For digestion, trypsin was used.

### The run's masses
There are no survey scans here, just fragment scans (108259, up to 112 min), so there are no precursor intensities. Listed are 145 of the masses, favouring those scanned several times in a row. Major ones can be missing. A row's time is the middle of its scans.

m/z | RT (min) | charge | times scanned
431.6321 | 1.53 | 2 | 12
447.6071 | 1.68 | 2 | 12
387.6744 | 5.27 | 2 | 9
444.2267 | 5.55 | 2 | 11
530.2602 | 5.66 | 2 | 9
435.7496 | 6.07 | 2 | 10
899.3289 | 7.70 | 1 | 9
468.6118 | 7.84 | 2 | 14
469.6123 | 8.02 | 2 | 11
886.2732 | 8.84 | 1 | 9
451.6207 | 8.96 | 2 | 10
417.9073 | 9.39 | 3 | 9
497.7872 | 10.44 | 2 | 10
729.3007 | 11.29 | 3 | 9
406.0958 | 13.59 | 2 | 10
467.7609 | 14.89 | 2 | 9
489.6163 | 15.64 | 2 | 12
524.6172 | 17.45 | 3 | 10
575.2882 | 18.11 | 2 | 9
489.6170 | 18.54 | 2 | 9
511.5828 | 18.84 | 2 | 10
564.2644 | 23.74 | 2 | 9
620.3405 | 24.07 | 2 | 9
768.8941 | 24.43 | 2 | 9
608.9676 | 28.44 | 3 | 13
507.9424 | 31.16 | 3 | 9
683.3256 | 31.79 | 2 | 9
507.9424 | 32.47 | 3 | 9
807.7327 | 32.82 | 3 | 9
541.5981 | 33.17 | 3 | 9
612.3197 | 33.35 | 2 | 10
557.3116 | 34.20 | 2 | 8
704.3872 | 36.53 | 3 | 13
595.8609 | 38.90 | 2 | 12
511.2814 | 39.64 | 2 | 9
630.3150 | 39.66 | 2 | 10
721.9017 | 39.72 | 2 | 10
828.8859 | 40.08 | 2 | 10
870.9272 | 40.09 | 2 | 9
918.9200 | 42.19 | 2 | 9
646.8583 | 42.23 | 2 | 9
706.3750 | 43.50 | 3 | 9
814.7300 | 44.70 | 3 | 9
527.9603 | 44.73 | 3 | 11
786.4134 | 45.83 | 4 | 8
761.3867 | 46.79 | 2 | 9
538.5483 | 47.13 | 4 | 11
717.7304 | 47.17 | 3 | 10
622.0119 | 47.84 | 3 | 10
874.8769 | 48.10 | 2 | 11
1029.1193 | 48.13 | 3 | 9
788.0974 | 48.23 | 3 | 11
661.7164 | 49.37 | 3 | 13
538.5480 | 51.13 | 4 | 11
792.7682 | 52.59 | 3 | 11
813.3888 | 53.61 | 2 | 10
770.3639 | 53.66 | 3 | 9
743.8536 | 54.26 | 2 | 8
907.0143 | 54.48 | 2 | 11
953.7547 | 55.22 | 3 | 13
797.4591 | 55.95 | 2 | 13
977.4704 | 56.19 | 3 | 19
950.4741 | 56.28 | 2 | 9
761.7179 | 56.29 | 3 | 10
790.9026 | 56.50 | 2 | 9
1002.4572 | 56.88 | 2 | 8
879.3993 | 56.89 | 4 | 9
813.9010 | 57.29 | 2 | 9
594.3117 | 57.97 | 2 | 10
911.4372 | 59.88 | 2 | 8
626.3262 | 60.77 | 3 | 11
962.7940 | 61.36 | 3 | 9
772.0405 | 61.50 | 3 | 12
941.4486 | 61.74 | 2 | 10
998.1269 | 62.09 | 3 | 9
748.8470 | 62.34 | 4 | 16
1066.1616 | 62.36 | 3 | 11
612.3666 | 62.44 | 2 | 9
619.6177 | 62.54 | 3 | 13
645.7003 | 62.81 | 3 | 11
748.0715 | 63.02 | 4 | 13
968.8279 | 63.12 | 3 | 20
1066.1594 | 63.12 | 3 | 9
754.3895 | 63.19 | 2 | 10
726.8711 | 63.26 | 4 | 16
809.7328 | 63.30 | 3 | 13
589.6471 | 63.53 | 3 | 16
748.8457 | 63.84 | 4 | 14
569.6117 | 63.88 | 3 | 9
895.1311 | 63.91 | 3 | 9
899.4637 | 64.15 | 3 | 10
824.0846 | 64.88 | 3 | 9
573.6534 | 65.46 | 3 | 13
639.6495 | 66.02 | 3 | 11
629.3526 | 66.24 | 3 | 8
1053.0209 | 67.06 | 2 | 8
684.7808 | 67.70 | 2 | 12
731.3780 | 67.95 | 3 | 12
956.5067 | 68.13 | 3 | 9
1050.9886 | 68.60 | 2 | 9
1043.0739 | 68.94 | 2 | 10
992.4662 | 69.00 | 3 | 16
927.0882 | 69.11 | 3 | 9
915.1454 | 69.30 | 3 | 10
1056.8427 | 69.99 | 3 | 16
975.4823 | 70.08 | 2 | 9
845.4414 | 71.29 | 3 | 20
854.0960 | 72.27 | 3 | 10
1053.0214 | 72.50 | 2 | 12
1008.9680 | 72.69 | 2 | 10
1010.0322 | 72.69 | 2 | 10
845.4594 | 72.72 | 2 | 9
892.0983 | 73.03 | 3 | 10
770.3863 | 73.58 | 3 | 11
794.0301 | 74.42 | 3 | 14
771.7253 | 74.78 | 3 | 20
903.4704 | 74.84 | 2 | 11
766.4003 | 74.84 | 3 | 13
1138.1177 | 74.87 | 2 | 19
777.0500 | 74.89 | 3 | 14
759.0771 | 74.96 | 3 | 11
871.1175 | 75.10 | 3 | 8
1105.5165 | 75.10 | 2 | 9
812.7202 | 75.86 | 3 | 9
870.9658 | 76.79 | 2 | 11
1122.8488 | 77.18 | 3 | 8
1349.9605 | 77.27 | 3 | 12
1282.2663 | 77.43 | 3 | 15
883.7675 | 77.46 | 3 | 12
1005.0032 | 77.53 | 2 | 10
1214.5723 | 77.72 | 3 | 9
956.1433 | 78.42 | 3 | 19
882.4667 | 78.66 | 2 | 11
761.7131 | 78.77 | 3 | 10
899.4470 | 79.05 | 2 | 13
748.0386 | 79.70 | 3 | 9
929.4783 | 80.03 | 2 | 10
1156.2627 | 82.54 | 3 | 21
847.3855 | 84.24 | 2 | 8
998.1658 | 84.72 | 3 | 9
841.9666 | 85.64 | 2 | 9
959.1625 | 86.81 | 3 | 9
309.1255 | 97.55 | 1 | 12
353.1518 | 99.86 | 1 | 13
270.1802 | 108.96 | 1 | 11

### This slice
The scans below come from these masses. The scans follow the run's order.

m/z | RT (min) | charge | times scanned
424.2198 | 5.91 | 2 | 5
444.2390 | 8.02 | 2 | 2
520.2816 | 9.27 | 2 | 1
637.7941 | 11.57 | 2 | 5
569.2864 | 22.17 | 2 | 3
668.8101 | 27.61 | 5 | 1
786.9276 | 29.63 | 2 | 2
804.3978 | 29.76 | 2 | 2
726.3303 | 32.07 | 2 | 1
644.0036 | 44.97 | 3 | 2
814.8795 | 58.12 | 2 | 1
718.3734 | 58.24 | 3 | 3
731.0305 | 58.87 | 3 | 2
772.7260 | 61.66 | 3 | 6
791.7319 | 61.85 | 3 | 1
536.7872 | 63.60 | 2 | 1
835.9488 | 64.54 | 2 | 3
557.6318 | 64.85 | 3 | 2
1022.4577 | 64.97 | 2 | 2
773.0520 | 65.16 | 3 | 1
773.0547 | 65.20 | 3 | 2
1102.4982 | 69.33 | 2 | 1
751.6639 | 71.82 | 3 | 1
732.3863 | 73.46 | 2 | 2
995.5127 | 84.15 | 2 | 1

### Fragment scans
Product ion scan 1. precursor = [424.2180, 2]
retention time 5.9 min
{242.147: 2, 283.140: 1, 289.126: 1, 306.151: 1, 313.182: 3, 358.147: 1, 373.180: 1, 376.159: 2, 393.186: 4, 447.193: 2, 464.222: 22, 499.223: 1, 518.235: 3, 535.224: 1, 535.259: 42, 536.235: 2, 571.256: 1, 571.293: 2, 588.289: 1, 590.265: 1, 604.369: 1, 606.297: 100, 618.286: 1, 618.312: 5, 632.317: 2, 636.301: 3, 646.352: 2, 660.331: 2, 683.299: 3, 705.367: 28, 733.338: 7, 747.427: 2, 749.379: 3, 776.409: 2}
Fragment ions:
m/z 306.15: y(2) +MR
m/z 393.19: y(3) +S
m/z 464.22: y(4) +A
m/z 535.26: y(5) +A
m/z 606.30: y(6) +A
m/z 705.37: y(7) +V
m/z 776.41: y(8) +A
m/z 242.15: b(3) +AAV
m/z 313.18: b(4) +A
m/z 289.13: y(2)-17
m/z 376.16: y(3)-17
m/z 447.19: y(4)-17
m/z 518.24: y(5)-17
m/z 588.29: y(6)-18
Candidates:
#1 AAVAAASMR	90%

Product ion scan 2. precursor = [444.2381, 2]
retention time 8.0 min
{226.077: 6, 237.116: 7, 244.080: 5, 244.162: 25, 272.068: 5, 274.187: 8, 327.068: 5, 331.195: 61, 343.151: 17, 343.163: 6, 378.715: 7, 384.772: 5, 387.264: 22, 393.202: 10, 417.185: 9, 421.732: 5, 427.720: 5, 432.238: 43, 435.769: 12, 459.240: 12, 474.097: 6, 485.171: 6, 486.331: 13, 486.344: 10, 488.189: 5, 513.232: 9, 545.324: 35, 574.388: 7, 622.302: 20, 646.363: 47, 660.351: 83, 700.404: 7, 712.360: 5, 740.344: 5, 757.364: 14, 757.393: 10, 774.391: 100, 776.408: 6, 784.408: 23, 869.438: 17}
Fragment ions:
m/z 244.16: y(2) +PK
m/z 331.20: y(3) +S
m/z 432.24: y(4) +T
m/z 545.32: y(5) +L
m/z 660.35: y(6) +D
m/z 774.39: y(7) +N
m/z 343.16: b(3) +IND
m/z 757.36: y(7)-17
Candidates:
#1 INDLTSPK	99%

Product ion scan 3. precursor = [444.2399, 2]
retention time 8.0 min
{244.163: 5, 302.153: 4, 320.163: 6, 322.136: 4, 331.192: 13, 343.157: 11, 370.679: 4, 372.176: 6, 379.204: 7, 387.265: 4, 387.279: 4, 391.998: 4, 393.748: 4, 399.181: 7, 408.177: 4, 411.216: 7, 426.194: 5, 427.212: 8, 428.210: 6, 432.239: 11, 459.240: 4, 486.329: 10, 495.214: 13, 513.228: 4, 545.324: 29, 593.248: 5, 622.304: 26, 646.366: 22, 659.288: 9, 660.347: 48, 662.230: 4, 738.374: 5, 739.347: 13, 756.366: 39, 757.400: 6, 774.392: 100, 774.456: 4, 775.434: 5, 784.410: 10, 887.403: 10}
The same precursor as scan 2 and at about the same time. Shared peaks include scan 2's b(3), y(2), y(3), y(4), y(5), y(6) and y(7).
Fragment ions:
m/z 244.16: y(2) +PK
m/z 331.19: y(3) +S
m/z 432.24: y(4) +T
m/z 545.32: y(5) +L
m/z 660.35: y(6) +D
m/z 774.39: y(7) +N
m/z 343.16: b(3) +IND
m/z 756.37: y(7)-18
Candidates:
#1 INDLTSPK	99%

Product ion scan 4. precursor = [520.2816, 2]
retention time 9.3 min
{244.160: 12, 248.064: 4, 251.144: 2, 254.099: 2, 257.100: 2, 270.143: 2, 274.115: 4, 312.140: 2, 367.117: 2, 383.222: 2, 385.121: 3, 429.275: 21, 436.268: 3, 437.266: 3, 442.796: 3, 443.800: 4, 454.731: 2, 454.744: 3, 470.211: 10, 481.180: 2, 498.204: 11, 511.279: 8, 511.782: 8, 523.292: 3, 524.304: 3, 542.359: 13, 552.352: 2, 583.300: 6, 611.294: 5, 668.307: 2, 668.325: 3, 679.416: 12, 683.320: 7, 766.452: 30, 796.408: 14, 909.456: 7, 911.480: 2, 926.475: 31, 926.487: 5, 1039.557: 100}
Fragment ions:
m/z 244.16: y(2) +PK
m/z 429.28: y(4) +GK
m/z 542.36: y(5) +L
m/z 679.42: y(6) +H
m/z 766.45: y(7) +S
m/z 926.49: y(8) +C(cam)
m/z 274.12: b(2) +LC(cam)
m/z 498.20: b(4) +SH
m/z 611.29: b(5) +L
m/z 668.33: b(6) +G
m/z 796.41: b(7) +K
m/z 909.46: y(8)-17
m/z 454.74: y(8)-18^2
m/z 470.21: a(4)
m/z 583.30: a(5)
m/z 511.28: prec-18^2
m/z 511.78: prec-17^2
Candidates:
#1 LC(cam)SHLGKPK	99%

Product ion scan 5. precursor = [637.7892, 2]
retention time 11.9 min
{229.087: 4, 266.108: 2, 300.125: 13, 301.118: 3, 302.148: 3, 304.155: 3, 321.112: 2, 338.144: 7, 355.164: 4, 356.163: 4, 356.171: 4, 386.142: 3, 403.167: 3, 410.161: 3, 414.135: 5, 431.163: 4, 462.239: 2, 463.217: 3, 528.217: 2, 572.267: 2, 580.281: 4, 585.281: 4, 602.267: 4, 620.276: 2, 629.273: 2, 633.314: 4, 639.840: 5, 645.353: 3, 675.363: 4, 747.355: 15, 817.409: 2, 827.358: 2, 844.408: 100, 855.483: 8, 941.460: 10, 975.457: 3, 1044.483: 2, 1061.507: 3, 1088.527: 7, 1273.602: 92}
Fragment ions:
m/z 304.16: y(2) +ER
m/z 633.31: y(5) +DTI
m/z 747.36: y(6) +N
m/z 844.41: y(7) +P
m/z 602.27: y(10)^2 +NNM
m/z 300.13: b(3) +ANN
m/z 431.16: b(4) +M
m/z 528.22: b(5) +P
m/z 414.14: b(4)-17
m/z 629.27: prec-17^2
Candidates:
#1 ANNMPNDTIER	99%

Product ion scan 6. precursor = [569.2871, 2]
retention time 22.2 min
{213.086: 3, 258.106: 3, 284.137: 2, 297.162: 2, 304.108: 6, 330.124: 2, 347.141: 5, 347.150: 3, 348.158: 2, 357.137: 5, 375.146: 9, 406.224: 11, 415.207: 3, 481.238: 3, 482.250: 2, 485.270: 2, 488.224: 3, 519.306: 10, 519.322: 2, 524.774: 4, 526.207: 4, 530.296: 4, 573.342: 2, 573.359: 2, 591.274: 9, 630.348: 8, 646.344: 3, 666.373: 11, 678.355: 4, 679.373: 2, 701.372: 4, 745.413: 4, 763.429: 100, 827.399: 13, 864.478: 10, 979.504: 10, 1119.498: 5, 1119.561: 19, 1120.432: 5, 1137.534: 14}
Fragment ions:
m/z 406.22: y(4)
m/z 519.31: y(5) +I
m/z 666.37: y(6) +F
m/z 763.43: y(7) +P
m/z 864.48: y(8) +T
m/z 979.50: y(9) +D
m/z 375.15: b(4)
m/z 745.41: y(7)-18
m/z 357.14: b(4)-18
m/z 347.15: a(4)
m/z 304.11: SDT internal
Candidates:
#1 ASDTPFITASK	99%

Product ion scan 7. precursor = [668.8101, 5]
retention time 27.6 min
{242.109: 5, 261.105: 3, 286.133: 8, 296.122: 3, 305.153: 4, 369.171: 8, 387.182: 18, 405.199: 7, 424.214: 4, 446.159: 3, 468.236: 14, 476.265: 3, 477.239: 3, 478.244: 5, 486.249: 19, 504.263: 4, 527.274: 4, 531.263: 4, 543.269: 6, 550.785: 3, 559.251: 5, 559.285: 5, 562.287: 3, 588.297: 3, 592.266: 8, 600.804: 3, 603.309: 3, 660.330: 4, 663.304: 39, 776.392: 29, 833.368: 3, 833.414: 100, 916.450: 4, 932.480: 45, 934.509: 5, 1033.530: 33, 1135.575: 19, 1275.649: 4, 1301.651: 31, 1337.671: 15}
Fragment ions: -
Candidates: unknown
Seems to contain ions of: TTTTVGLADAMQK [z=2] - b(4) 405.20, b(5) 504.26, y(7) 776.39, y(8) 833.41, y(10) 1033.53

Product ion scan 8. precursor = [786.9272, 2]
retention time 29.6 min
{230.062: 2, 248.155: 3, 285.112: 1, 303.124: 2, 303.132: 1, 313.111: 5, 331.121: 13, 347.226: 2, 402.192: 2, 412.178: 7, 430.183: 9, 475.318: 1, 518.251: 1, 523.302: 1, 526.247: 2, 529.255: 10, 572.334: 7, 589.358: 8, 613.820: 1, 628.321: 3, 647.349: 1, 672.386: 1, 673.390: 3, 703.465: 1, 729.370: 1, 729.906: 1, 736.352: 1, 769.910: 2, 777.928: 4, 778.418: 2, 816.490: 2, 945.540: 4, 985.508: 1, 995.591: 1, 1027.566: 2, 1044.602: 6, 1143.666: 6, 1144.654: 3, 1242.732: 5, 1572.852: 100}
Fragment ions:
m/z 248.16: y(2) +TK
m/z 347.23: y(3) +V
m/z 475.32: y(4) +K
m/z 589.36: y(5) +N
m/z 816.49: y(7) +NI
m/z 945.54: y(8) +E
m/z 1044.60: y(9) +V
m/z 1143.67: y(10) +V
m/z 572.33: y(10)^2
m/z 1242.73: y(11) +V
m/z 672.39: y(12)^2 +T
m/z 331.12: b(3) +DNT
m/z 430.18: b(4) +V
m/z 529.26: b(5) +V
m/z 628.32: b(6) +V
m/z 613.82: b(11)^2
m/z 1027.57: y(9)-17
m/z 313.11: b(3)-18
m/z 412.18: b(4)-18
m/z 303.13: a(3)
m/z 402.19: a(4)
m/z 777.93: prec-18^2
m/z 778.42: prec-17^2
m/z 1572.85: prec
Candidates:
#1 DNTVVVENINKVTK	99%

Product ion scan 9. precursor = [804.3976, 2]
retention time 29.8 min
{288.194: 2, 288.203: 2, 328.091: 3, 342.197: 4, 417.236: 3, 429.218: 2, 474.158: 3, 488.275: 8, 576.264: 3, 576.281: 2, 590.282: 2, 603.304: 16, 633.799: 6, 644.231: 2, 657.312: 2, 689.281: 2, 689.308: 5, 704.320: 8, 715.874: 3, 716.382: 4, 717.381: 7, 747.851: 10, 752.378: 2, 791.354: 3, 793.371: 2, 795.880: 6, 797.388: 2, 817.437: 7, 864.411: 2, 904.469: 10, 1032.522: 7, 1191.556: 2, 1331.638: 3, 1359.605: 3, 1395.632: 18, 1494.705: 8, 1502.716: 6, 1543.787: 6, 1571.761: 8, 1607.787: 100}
Fragment ions:
m/z 288.20: y(2) +IR
m/z 417.24: y(3) +E
m/z 488.28: y(4) +A
m/z 603.30: y(5) +D
m/z 716.38: y(6) +L
m/z 817.44: y(7) +T
m/z 904.47: y(8) +S
m/z 1032.52: y(9) +Q
m/z 590.28: y(10)^2 +M(ox)
m/z 633.80: y(11)^2 +S
m/z 1395.63: y(12) +E
m/z 1494.71: y(13) +V
m/z 747.85: y(13)^2
m/z 342.20: b(3) +IVE
m/z 576.26: b(5) +SM(ox)
m/z 704.32: b(6) +Q
m/z 791.35: b(7) +S
m/z 1191.56: b(11)
m/z 1331.64: y(12)-64
m/z 689.31: y(12)-18^2
m/z 795.88: prec-17^2
m/z 1607.79: prec
Candidates:
#1 IVESM(ox)QSTLDAEIR	99%

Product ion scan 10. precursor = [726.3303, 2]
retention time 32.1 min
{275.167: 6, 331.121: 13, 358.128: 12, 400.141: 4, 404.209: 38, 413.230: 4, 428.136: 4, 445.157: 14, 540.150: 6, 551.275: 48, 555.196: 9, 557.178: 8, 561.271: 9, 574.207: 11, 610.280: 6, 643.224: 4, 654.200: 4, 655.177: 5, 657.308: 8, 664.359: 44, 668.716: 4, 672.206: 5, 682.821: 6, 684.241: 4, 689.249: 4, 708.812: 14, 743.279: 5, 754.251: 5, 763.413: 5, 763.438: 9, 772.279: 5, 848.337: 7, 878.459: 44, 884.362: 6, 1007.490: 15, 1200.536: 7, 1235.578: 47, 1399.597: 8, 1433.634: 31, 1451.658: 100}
Fragment ions:
m/z 275.17: y(3) +AGK
m/z 404.21: y(4) +E
m/z 551.28: y(5) +F
m/z 664.36: y(6) +L
m/z 763.44: y(7) +V
m/z 878.46: y(8) +D
m/z 1007.49: y(9) +E
m/z 561.27: y(10)^2 +N
m/z 1235.58: y(11) +N
m/z 682.82: y(12)^2 +E
m/z 331.12: b(3) +SEN
m/z 445.16: b(4) +N
m/z 574.21: b(5) +E
m/z 428.14: b(4)-17
m/z 557.18: b(5)-17
m/z 672.21: b(6)-17
m/z 884.36: b(8)-17
m/z 1451.66: prec
Candidates:
#1 SENNEDVLFEAGK	99%

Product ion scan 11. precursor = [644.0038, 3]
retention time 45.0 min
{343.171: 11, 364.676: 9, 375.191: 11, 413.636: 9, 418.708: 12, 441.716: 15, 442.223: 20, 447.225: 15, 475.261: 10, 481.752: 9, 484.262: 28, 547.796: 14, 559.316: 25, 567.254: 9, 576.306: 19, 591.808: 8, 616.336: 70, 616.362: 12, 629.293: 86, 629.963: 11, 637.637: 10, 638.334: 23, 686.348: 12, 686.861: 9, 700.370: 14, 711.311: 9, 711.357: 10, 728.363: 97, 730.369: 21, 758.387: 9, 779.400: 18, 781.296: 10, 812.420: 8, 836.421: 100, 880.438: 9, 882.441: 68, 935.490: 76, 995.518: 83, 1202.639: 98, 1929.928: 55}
Fragment ions:
m/z 375.19: y(3) +AER
m/z 559.32: y(5) +LA
m/z 616.34: y(6) +G
m/z 779.40: y(7) +Y
m/z 836.42: y(8) +G
m/z 418.71: y(8)^2
m/z 935.49: y(9) +V
m/z 1202.64: y(12) +PGI
m/z 629.29: b(6)
m/z 728.36: b(7) +V
m/z 882.44: b(9) +PG
m/z 441.72: b(9)^2
m/z 995.52: b(10) +I
m/z 547.80: b(11)^2 +V
m/z 576.31: b(12)^2 +G
m/z 686.35: b(14)^2 +YG
m/z 700.37: a(7)
m/z 638.33: prec-17^3
Candidates:
#1 RAGTENVPGIVGYGLAAER	99%

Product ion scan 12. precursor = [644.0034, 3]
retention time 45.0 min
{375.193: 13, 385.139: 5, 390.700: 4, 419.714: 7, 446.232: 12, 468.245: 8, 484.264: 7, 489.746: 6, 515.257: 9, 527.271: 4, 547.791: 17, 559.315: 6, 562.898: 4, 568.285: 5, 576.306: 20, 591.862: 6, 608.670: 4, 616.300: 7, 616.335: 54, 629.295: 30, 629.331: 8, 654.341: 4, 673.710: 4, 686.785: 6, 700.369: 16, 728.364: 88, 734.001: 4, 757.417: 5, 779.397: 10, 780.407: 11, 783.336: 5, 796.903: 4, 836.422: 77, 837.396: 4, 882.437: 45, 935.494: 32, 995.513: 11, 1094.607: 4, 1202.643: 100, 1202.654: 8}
The same precursor as scan 11 and at about the same time. Recurring here: that scan's b(12)^2, y(3), y(5), y(6), y(7), y(8), y(9) and y(12).
Fragment ions:
m/z 375.19: y(3) +AER
m/z 446.23: y(4) +A
m/z 559.32: y(5) +L
m/z 616.34: y(6) +G
m/z 779.40: y(7) +Y
m/z 836.42: y(8) +G
m/z 935.49: y(9) +V
m/z 468.25: y(9)^2
m/z 1202.65: y(12) +PGI
m/z 515.26: b(5)
m/z 629.30: b(6) +N
m/z 728.36: b(7) +V
m/z 882.44: b(9) +PG
m/z 995.51: b(10) +I
m/z 1094.61: b(11) +V
m/z 547.79: b(11)^2
m/z 576.31: b(12)^2 +G
m/z 489.75: b(10)-17^2
m/z 700.37: a(7)
Candidates:
#1 RAGTENVPGIVGYGLAAER	99%

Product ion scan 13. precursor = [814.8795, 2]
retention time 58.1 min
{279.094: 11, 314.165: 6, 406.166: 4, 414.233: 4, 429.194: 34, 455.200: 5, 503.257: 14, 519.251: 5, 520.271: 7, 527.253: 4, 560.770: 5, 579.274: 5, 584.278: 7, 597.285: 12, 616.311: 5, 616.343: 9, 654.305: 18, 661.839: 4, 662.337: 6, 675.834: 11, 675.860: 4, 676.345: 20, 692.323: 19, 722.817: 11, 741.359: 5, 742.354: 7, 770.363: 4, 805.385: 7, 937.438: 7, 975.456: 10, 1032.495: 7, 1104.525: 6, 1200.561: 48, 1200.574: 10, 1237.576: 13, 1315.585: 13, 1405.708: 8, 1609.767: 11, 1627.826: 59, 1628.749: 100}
Fragment ions:
m/z 279.09: y(2) +ME
m/z 520.27: y(4) +KI
m/z 692.32: y(6) +GD
m/z 975.46: y(8) +PW
m/z 1032.50: y(9) +G
m/z 1200.57: y(11) +PA
m/z 1315.59: y(12) +D
m/z 722.82: y(13)^2 +E
m/z 314.17: b(3) +ALE
m/z 429.19: b(4) +D
m/z 597.29: b(6) +PA
m/z 654.31: b(7) +G
m/z 937.44: b(9) +PW
m/z 1237.58: b(12) +GDK
m/z 675.83: b(13)^2 +I
m/z 741.36: b(14)^2 +M
m/z 503.26: y(4)-17
m/z 770.36: y(14)-18^2
m/z 579.27: b(6)-18
m/z 1628.75: prec
m/z 414.23: GDKI internal
m/z 584.28: PWGDK internal
Candidates:
#1 ALEDPAGPWGDKIME	99%

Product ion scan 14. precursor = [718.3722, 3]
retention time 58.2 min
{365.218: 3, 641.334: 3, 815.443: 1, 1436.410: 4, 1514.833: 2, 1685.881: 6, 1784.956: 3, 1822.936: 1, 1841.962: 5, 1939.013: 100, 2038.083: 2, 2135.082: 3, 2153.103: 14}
Fragment ions:
m/z 1685.88: y(15)
m/z 1784.96: y(16) +V
m/z 1841.96: y(17) +G
m/z 1939.01: y(18) +P
m/z 2038.08: y(19) +V
m/z 2153.10: prec
Candidates:
#1 DVPGVGDDALKDLDERGIIR	90%

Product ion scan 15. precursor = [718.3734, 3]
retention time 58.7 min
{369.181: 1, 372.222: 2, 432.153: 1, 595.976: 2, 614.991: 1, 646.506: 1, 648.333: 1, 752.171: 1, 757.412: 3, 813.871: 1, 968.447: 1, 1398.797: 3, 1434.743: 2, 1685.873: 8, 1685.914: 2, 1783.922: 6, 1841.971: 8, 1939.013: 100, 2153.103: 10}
Same precursor as scan 14 and at about the same time. Recurring here: that scan's y(15), y(17) and y(18).
Fragment ions:
m/z 372.22: y(6)^2
m/z 1398.80: y(12)
m/z 757.41: y(13)^2 +D
m/z 1685.87: y(15) +GD
m/z 1841.97: y(17) +GV
m/z 1939.01: y(18) +P
m/z 369.18: b(4)
m/z 648.33: b(13)^2
m/z 2153.10: prec
Candidates:
#1 DVPGVGDDALKDLDERGIIR	90%

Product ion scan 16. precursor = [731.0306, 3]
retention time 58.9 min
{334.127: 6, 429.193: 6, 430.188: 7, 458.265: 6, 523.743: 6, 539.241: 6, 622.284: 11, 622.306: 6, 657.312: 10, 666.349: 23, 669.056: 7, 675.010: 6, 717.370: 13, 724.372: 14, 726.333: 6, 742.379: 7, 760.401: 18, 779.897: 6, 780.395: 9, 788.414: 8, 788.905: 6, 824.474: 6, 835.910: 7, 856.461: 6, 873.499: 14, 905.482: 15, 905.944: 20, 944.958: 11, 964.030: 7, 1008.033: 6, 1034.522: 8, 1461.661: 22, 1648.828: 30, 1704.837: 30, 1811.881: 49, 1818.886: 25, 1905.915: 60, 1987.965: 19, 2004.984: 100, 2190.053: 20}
Fragment ions: -
Candidates: no confident match

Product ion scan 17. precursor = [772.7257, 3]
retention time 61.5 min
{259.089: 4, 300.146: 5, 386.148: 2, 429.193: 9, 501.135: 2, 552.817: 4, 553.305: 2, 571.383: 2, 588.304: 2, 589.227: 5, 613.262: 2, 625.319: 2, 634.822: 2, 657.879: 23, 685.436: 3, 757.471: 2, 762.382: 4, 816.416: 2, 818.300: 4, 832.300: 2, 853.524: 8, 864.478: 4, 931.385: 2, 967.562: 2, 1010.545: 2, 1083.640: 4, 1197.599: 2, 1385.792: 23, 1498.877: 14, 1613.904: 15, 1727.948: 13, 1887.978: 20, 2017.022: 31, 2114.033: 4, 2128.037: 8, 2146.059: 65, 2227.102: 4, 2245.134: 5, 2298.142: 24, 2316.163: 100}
Fragment ions:
m/z 571.38: y(5)
m/z 685.44: y(6) +N
m/z 853.52: y(8) +PA
m/z 967.56: y(9) +N
m/z 552.82: y(10)^2 +H
m/z 657.88: y(12)^2 +PL
m/z 1385.79: y(13) +A
m/z 1498.88: y(14) +L
m/z 1613.90: y(15) +D
m/z 1727.95: y(16) +N
m/z 864.48: y(16)^2
m/z 1887.98: y(17) +C(cam)
m/z 2017.02: y(18) +E
m/z 2146.06: y(19) +E
m/z 2245.13: y(20) +V
m/z 429.19: b(4)
m/z 589.23: b(5) +C(cam)
m/z 818.30: b(7) +ND
m/z 931.39: b(8) +L
m/z 2128.04: y(19)-18
m/z 2227.10: y(20)-18
m/z 2316.16: prec
m/z 259.09: EE internal
Candidates:
#1 AVEEC(cam)NDLAPLHNPANLIGIR	99%

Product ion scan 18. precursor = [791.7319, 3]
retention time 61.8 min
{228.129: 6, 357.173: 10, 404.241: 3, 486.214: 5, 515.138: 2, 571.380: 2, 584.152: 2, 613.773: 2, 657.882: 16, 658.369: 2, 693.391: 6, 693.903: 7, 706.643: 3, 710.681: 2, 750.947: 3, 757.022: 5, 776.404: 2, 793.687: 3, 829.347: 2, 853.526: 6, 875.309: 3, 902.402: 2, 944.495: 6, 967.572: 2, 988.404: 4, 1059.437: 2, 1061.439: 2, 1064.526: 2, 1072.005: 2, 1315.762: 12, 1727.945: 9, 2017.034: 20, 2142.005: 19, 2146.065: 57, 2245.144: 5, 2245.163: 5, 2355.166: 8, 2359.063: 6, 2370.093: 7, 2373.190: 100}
Relative to scan 17, this peptide measures about 57.02 Da heavier. The peaks in common include that scan's y(8), y(9), y(12)^2, y(16), y(18), y(19) and y(20). Shifted by that mass: that scan's b(4) to 486.21, b(7) to 875.31, b(8) to 988.40.
Fragment ions:
m/z 853.53: y(8)
m/z 967.57: y(9) +N
m/z 657.88: y(12)^2 +PLH
m/z 693.39: y(13)^2 +A
m/z 1727.95: y(16) +NDL
m/z 944.50: y(17)^2 +C(cam)
m/z 2017.03: y(18) +E
m/z 2146.07: y(19) +E
m/z 2245.14: y(20) +V
m/z 357.17: b(3) +(cam)-AVE
m/z 486.21: b(4) +E
m/z 875.31: b(7) +C(cam)ND
m/z 988.40: b(8) +L
m/z 1059.44: b(9) +A
m/z 1064.53: y(19)-18^2
m/z 2373.19: prec
Candidates:
#1 (cam)-AVEEC(cam)NDLAPLHNPANLIGIR	85%

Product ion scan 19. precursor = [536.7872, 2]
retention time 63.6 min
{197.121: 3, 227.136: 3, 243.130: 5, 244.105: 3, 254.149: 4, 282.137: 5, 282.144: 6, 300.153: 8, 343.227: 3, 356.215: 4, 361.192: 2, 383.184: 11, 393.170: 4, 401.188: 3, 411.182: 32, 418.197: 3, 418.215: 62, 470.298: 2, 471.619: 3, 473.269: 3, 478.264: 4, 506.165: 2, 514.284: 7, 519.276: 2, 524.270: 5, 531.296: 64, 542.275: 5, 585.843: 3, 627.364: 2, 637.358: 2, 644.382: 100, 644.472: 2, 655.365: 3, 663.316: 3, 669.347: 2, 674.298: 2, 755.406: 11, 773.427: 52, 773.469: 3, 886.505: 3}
Fragment ions:
m/z 361.19: y(2) +WR
m/z 418.22: y(3) +G
m/z 531.30: y(4) +L
m/z 644.38: y(5) +L
m/z 773.43: y(6) +E
m/z 886.51: y(7) +L
m/z 300.15: b(3) +EGL
m/z 542.28: b(5) +EL
m/z 655.37: b(6) +L
m/z 401.19: y(3)-17
m/z 627.36: y(5)-17
m/z 755.41: y(6)-18
m/z 282.14: b(3)-18
m/z 411.18: b(4)-18
m/z 524.27: b(5)-18
m/z 637.36: b(6)-18
m/z 514.28: a(5)
m/z 243.13: LE internal
m/z 244.11: GW internal
m/z 356.22: LEL internal
Candidates:
#1 EGLELLGWR	99%

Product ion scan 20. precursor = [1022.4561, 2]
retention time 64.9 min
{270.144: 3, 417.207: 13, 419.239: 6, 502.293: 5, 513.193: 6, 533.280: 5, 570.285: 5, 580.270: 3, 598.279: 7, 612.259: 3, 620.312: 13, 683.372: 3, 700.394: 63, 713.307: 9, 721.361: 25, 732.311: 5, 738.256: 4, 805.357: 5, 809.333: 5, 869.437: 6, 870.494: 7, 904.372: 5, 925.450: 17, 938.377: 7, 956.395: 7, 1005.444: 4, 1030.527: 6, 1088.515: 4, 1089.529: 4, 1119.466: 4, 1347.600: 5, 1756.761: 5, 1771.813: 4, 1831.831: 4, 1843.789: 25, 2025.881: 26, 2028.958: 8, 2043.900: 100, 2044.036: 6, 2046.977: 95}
Fragment ions:
m/z 419.24: y(3) +MIR
m/z 533.28: y(4) +N
m/z 620.31: y(5) +S
m/z 721.36: y(6) +T
m/z 925.45: y(8) +GF
m/z 1088.52: y(9) +Y
m/z 805.36: y(13)^2
m/z 1756.76: y(14) +F
m/z 1843.79: y(15) +S
m/z 598.28: b(5)
m/z 713.31: b(6) +D
m/z 956.40: b(8) +NE
m/z 1119.47: b(9) +Y
m/z 270.14: b(3)-18
m/z 417.21: b(4)-18
m/z 580.27: b(5)-18
m/z 809.33: b(7)-18
m/z 938.38: b(8)-18
m/z 570.29: a(5)
m/z 2043.90: prec
m/z 513.19: SFYD internal
Candidates:
#1 TVSFYDNEYGFTSNMIR	99%

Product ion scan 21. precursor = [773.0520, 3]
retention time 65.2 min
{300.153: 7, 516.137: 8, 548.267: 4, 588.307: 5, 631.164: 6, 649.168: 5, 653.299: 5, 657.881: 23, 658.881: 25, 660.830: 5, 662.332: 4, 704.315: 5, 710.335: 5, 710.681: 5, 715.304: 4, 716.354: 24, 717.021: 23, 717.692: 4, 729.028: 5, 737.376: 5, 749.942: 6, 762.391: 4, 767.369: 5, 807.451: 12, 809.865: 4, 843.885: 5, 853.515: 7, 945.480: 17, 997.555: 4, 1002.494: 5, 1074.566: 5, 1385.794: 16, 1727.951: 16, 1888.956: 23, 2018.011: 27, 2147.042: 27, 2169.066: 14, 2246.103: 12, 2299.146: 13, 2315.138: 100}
Relative to scan 17, this peptide measures about 0.98 Da heavier. Recurring here: scan 17's y(8), y(12)^2 and y(13). Moved by the same mass: scan 17's y(17) to 1888.96, y(18) to 2018.01, y(19) to 2147.04, y(20) to 2246.10.
Fragment ions:
m/z 853.52: y(8)
m/z 657.88: y(12)^2
m/z 1385.79: y(13) +A
m/z 749.94: y(14)^2 +L
m/z 807.45: y(15)^2 +D
m/z 1888.96: y(17) +C(cam)N(deam)
m/z 2018.01: y(18) +E
m/z 2147.04: y(19) +E
m/z 716.35: y(19)^3
m/z 2246.10: y(20) +V
m/z 300.15: b(3) +AVE
m/z 767.37: prec-17^3
Candidates:
#1 AVEEC(cam)N(deam)DLAPLHNPANLIGIR	85%
#2 AVEEC(cam)NDLAPLHNPANLIGIR picked at isotope +1	5%
A deamidated peptide is hard to tell from a heavier isotope of the unmodified one.

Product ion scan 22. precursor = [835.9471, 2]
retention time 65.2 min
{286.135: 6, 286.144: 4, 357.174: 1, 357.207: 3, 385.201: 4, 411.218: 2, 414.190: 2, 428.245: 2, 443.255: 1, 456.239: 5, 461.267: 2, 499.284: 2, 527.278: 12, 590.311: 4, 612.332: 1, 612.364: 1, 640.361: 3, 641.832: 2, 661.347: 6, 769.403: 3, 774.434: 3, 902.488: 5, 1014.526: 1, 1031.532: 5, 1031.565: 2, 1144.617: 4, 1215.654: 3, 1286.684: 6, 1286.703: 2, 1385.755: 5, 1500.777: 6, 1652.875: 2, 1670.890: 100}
Fragment ions:
m/z 461.27: y(4)
m/z 590.31: y(5) +E
m/z 661.35: y(6) +A
m/z 774.43: y(7) +L
m/z 902.49: y(8) +Q
m/z 1031.53: y(9) +E
m/z 1144.62: y(10) +L
m/z 1215.65: y(11) +A
m/z 1286.70: y(12) +A
m/z 1385.76: y(13) +V
m/z 1500.78: y(14) +D
m/z 286.14: b(3) +GID
m/z 385.20: b(4) +V
m/z 456.24: b(5) +A
m/z 527.28: b(6) +A
m/z 640.36: b(7) +L
m/z 769.40: b(8) +E
m/z 443.26: y(4)-18
m/z 428.25: a(5)
m/z 499.28: a(6)
m/z 612.36: a(7)
m/z 1670.89: prec
m/z 357.17: DVAA internal
Candidates:
#1 GIDVAALEQLAEDAKK	99%

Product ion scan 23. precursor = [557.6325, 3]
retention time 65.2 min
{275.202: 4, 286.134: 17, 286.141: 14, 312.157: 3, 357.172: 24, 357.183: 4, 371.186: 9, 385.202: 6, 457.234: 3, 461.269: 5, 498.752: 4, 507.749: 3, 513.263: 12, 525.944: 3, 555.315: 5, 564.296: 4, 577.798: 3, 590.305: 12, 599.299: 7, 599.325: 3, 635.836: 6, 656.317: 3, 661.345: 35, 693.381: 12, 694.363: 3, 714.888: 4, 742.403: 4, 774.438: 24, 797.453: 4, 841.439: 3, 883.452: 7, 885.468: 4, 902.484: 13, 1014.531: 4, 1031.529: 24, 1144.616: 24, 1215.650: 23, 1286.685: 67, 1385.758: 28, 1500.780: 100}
Same neutral mass as scan 22, in a different charge state and at about the same time. Shared peaks include scan 22's y(7), y(8), y(9), y(10), y(11), y(12), y(13) and y(14).
Fragment ions:
m/z 275.20: y(2) +KK
m/z 461.27: y(4) +DA
m/z 590.31: y(5) +E
m/z 661.35: y(6) +A
m/z 774.44: y(7) +L
m/z 902.48: y(8) +Q
m/z 1031.53: y(9) +E
m/z 1144.62: y(10) +L
m/z 1215.65: y(11) +A
m/z 1286.69: y(12) +A
m/z 1385.76: y(13) +V
m/z 693.38: y(13)^2
m/z 1500.78: y(14) +D
m/z 286.14: b(3) +GID
m/z 385.20: b(4) +V
m/z 885.47: y(8)-17
m/z 507.75: y(9)-17^2
m/z 564.30: y(10)-17^2
m/z 599.33: y(11)-18^2
m/z 357.17: DVAA internal
Candidates:
#1 GIDVAALEQLAEDAKK	99%

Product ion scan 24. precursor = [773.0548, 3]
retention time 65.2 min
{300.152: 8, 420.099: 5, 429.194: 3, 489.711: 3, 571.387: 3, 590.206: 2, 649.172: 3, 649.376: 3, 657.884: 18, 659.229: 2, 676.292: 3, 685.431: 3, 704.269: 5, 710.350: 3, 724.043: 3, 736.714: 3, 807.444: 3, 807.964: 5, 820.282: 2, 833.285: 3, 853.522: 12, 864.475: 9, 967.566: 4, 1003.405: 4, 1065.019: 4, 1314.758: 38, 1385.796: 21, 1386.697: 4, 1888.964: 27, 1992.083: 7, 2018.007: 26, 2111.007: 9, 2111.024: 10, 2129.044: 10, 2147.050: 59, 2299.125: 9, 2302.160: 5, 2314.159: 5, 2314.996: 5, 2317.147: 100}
The same precursor as scan 21 and at about the same time. Recurring here: that scan's b(3), y(8), y(12)^2, y(13), y(17), y(18) and y(19).
Fragment ions:
m/z 571.39: y(5)
m/z 685.43: y(6) +N
m/z 853.52: y(8) +PA
m/z 967.57: y(9) +N
m/z 1314.76: y(12) +PLH
m/z 657.88: y(12)^2
m/z 1385.80: y(13) +A
m/z 1888.96: y(17)
m/z 2018.01: y(18) +E
m/z 2147.05: y(19) +E
m/z 300.15: b(3) +AVE
m/z 429.19: b(4) +E
m/z 1003.41: b(9)
m/z 649.38: y(12)-17^2
m/z 2129.04: y(19)-18
m/z 1065.02: y(19)-18^2
m/z 2317.15: prec
Candidates:
#1 AVEEC(cam)N(deam)DLAPLHNPANLIGIR	80%
#2 AVEEC(cam)NDLAPLHNPANLIGIR picked at isotope +1	10%
A deamidated peptide is hard to tell from a heavier isotope of the unmodified one.

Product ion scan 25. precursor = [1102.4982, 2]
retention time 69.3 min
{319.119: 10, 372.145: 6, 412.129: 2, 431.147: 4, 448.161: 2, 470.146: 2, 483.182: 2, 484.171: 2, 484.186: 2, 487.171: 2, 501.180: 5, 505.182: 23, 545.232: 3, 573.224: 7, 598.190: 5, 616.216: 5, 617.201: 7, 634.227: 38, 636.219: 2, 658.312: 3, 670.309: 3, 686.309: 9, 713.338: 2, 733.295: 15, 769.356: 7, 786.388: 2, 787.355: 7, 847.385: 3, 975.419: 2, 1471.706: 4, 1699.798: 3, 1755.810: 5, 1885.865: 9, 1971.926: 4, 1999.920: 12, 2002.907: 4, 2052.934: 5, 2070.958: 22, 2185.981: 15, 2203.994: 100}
Fragment ions:
m/z 319.12: y(3) +NAD
m/z 448.16: y(4) +E
m/z 505.18: y(5) +G
m/z 634.23: y(6) +E
m/z 733.30: y(7) +V
m/z 975.42: y(9) +EL
m/z 573.22: b(5)
m/z 686.31: b(6) +L
m/z 787.36: b(7) +T
m/z 1471.71: b(13)
m/z 1699.80: b(15) +VE
m/z 1885.87: b(17) +GE
m/z 1999.92: b(18) +N
m/z 2070.96: b(19) +A
m/z 431.15: y(4)-17
m/z 487.17: y(5)-18
m/z 616.22: y(6)-18
m/z 617.20: y(6)-17
m/z 484.19: b(4)-18
m/z 769.36: b(7)-18
m/z 2052.93: b(19)-18
m/z 545.23: a(5)
m/z 658.31: a(6)
m/z 2203.99: prec
Candidates:
#1 EAWDALTDAQKELVEGENAD	99%

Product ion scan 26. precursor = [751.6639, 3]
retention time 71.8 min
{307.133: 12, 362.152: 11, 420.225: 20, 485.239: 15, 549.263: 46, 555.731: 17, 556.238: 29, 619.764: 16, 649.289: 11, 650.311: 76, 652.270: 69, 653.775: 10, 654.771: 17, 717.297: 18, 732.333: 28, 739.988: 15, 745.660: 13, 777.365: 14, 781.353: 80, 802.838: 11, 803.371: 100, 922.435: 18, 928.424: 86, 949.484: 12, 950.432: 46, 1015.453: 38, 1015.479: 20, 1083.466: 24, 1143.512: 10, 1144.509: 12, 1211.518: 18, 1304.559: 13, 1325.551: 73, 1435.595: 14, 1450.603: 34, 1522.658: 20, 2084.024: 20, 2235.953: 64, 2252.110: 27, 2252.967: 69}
Fragment ions:
m/z 420.23: y(3) +LC(cam)K
m/z 549.26: y(4) +E
m/z 650.31: y(5) +T
m/z 781.35: y(6) +M
m/z 928.42: y(7) +F
m/z 1015.45: y(8) +S
m/z 1143.51: y(9) +Q
m/z 652.27: y(10)^2 +C(cam)
m/z 1450.60: y(11) +F
m/z 1083.47: y(17)^2
m/z 732.33: b(6)
m/z 803.37: b(7) +A
m/z 950.43: b(8) +F
m/z 555.73: b(9)^2 +C(cam)
m/z 619.76: b(10)^2 +Q
m/z 1325.55: b(11) +S
m/z 717.30: y(11)-17^2
m/z 654.77: b(11)-17^2
m/z 922.44: a(8)
m/z 745.66: prec-18^3
m/z 2252.97: prec
m/z 1144.51: y(9) 13C
Candidates:
#1 SDREIMAFC(cam)QSFMTELC(cam)K	99%

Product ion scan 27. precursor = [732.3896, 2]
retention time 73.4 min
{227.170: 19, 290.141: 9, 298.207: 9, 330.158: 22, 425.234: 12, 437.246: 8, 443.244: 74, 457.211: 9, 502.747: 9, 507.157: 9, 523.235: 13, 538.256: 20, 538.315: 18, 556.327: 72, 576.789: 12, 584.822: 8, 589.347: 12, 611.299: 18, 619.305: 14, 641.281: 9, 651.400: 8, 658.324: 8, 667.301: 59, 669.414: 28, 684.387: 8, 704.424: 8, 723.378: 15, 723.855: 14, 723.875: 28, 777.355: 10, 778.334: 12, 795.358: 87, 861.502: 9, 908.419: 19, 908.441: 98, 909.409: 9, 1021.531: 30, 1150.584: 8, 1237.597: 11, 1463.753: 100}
Fragment ions:
m/z 290.14: y(2) +DR
m/z 538.26: y(4) +TF
m/z 667.30: y(5) +E
m/z 795.36: y(6) +Q
m/z 908.44: y(7) +I
m/z 1021.53: y(8) +I
m/z 1150.58: y(9) +E
m/z 1237.60: y(10) +S
m/z 619.31: y(10)^2
m/z 227.17: b(2) +LL
m/z 443.24: b(4) +SE
m/z 556.33: b(5) +I
m/z 669.41: b(6) +I
m/z 777.36: y(6)-18
m/z 778.33: y(6)-17
m/z 502.75: y(8)-17^2
m/z 425.23: b(4)-18
m/z 538.32: b(5)-18
m/z 651.40: b(6)-18
m/z 723.38: prec-18^2
m/z 723.88: prec-17^2
Candidates:
#1 LLSEIIQETFDR	99%

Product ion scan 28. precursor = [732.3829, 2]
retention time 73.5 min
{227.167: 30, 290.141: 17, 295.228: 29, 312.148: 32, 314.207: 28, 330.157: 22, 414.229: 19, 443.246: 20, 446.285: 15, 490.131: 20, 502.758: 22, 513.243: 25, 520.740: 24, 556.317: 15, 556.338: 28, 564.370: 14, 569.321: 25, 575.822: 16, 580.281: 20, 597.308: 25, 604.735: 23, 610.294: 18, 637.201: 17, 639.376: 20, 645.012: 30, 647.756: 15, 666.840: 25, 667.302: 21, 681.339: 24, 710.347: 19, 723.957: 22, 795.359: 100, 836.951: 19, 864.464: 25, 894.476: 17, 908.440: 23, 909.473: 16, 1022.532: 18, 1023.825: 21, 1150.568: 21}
The same precursor as scan 27 and at about the same time. The peaks in common include that scan's b(4), b(5), y(2), y(5), y(6), y(7) and y(9).
Fragment ions:
m/z 290.14: y(2) +DR
m/z 667.30: y(5) +ETF
m/z 795.36: y(6) +Q
m/z 908.44: y(7) +I
m/z 1150.57: y(9) +EI
m/z 314.21: b(3) +LLS
m/z 443.25: b(4) +E
m/z 556.34: b(5) +I
m/z 502.76: y(8)-17^2
m/z 610.29: y(10)-18^2
m/z 666.84: y(11)-18^2
m/z 909.47: b(8)-17
Candidates:
#1 LLSEIIQETFDR	99%

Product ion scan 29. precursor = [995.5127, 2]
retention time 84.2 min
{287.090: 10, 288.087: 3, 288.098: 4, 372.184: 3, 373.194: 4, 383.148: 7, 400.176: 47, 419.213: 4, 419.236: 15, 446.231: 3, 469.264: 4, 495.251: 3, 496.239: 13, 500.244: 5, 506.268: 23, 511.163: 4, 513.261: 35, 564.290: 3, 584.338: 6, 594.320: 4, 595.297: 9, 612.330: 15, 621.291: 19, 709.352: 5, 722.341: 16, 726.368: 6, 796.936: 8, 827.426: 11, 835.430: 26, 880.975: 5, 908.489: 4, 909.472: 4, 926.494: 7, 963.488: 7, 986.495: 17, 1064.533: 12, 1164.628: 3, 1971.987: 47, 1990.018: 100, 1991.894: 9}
Fragment ions:
m/z 419.24: y(3) +PFR
m/z 506.27: y(4) +S
m/z 621.29: y(5) +D
m/z 722.34: y(6) +T
m/z 835.43: y(7) +L
m/z 963.49: y(8) +Q
m/z 1064.53: y(9) +T
m/z 880.98: y(16)^2
m/z 400.18: b(4)
m/z 513.26: b(5) +I
m/z 612.33: b(6) +V
m/z 726.37: b(7) +N
m/z 827.43: b(8) +T
m/z 926.49: b(9) +V
m/z 383.15: b(4)-17
m/z 495.25: b(5)-18
m/z 496.24: b(5)-17
m/z 594.32: b(6)-18
m/z 595.30: b(6)-17
m/z 709.35: b(7)-17
m/z 908.49: b(9)-18
m/z 909.47: b(9)-17
m/z 372.18: a(4)
m/z 584.34: a(6)
m/z 986.50: prec-18^2
m/z 1990.02: prec
Candidates:
#1 DNGLIVNTVTQLTDSPFR	99%

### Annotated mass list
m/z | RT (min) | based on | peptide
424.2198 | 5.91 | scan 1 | AAVAAASMR
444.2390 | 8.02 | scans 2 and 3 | INDLTSPK
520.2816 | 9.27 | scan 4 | LC(cam)SHLGKPK
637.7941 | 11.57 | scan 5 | ANNMPNDTIER
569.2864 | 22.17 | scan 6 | ASDTPFITASK
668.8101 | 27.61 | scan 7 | unknown
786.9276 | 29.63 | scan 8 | DNTVVVENINKVTK
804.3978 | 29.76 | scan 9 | IVESM(ox)QSTLDAEIR
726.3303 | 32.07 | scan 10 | SENNEDVLFEAGK
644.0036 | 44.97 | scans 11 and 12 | RAGTENVPGIVGYGLAAER
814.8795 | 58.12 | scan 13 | ALEDPAGPWGDKIME
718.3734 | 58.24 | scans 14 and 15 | DVPGVGDDALKDLDERGIIR
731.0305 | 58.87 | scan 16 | unknown
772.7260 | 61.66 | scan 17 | AVEEC(cam)NDLAPLHNPANLIGIR
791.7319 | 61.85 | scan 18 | (cam)-AVEEC(cam)NDLAPLHNPANLIGIR
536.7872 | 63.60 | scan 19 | EGLELLGWR
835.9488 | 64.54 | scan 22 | GIDVAALEQLAEDAKK
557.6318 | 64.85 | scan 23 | GIDVAALEQLAEDAKK
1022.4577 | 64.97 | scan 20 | TVSFYDNEYGFTSNMIR
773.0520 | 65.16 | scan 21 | AVEEC(cam)N(deam)DLAPLHNPANLIGIR
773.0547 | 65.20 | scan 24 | AVEEC(cam)N(deam)DLAPLHNPANLIGIR (uncertain)
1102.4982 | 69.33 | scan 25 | EAWDALTDAQKELVEGENAD
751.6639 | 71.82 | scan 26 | SDREIMAFC(cam)QSFMTELC(cam)K
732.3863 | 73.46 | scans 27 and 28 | LLSEIIQETFDR
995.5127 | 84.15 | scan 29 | DNGLIVNTVTQLTDSPFR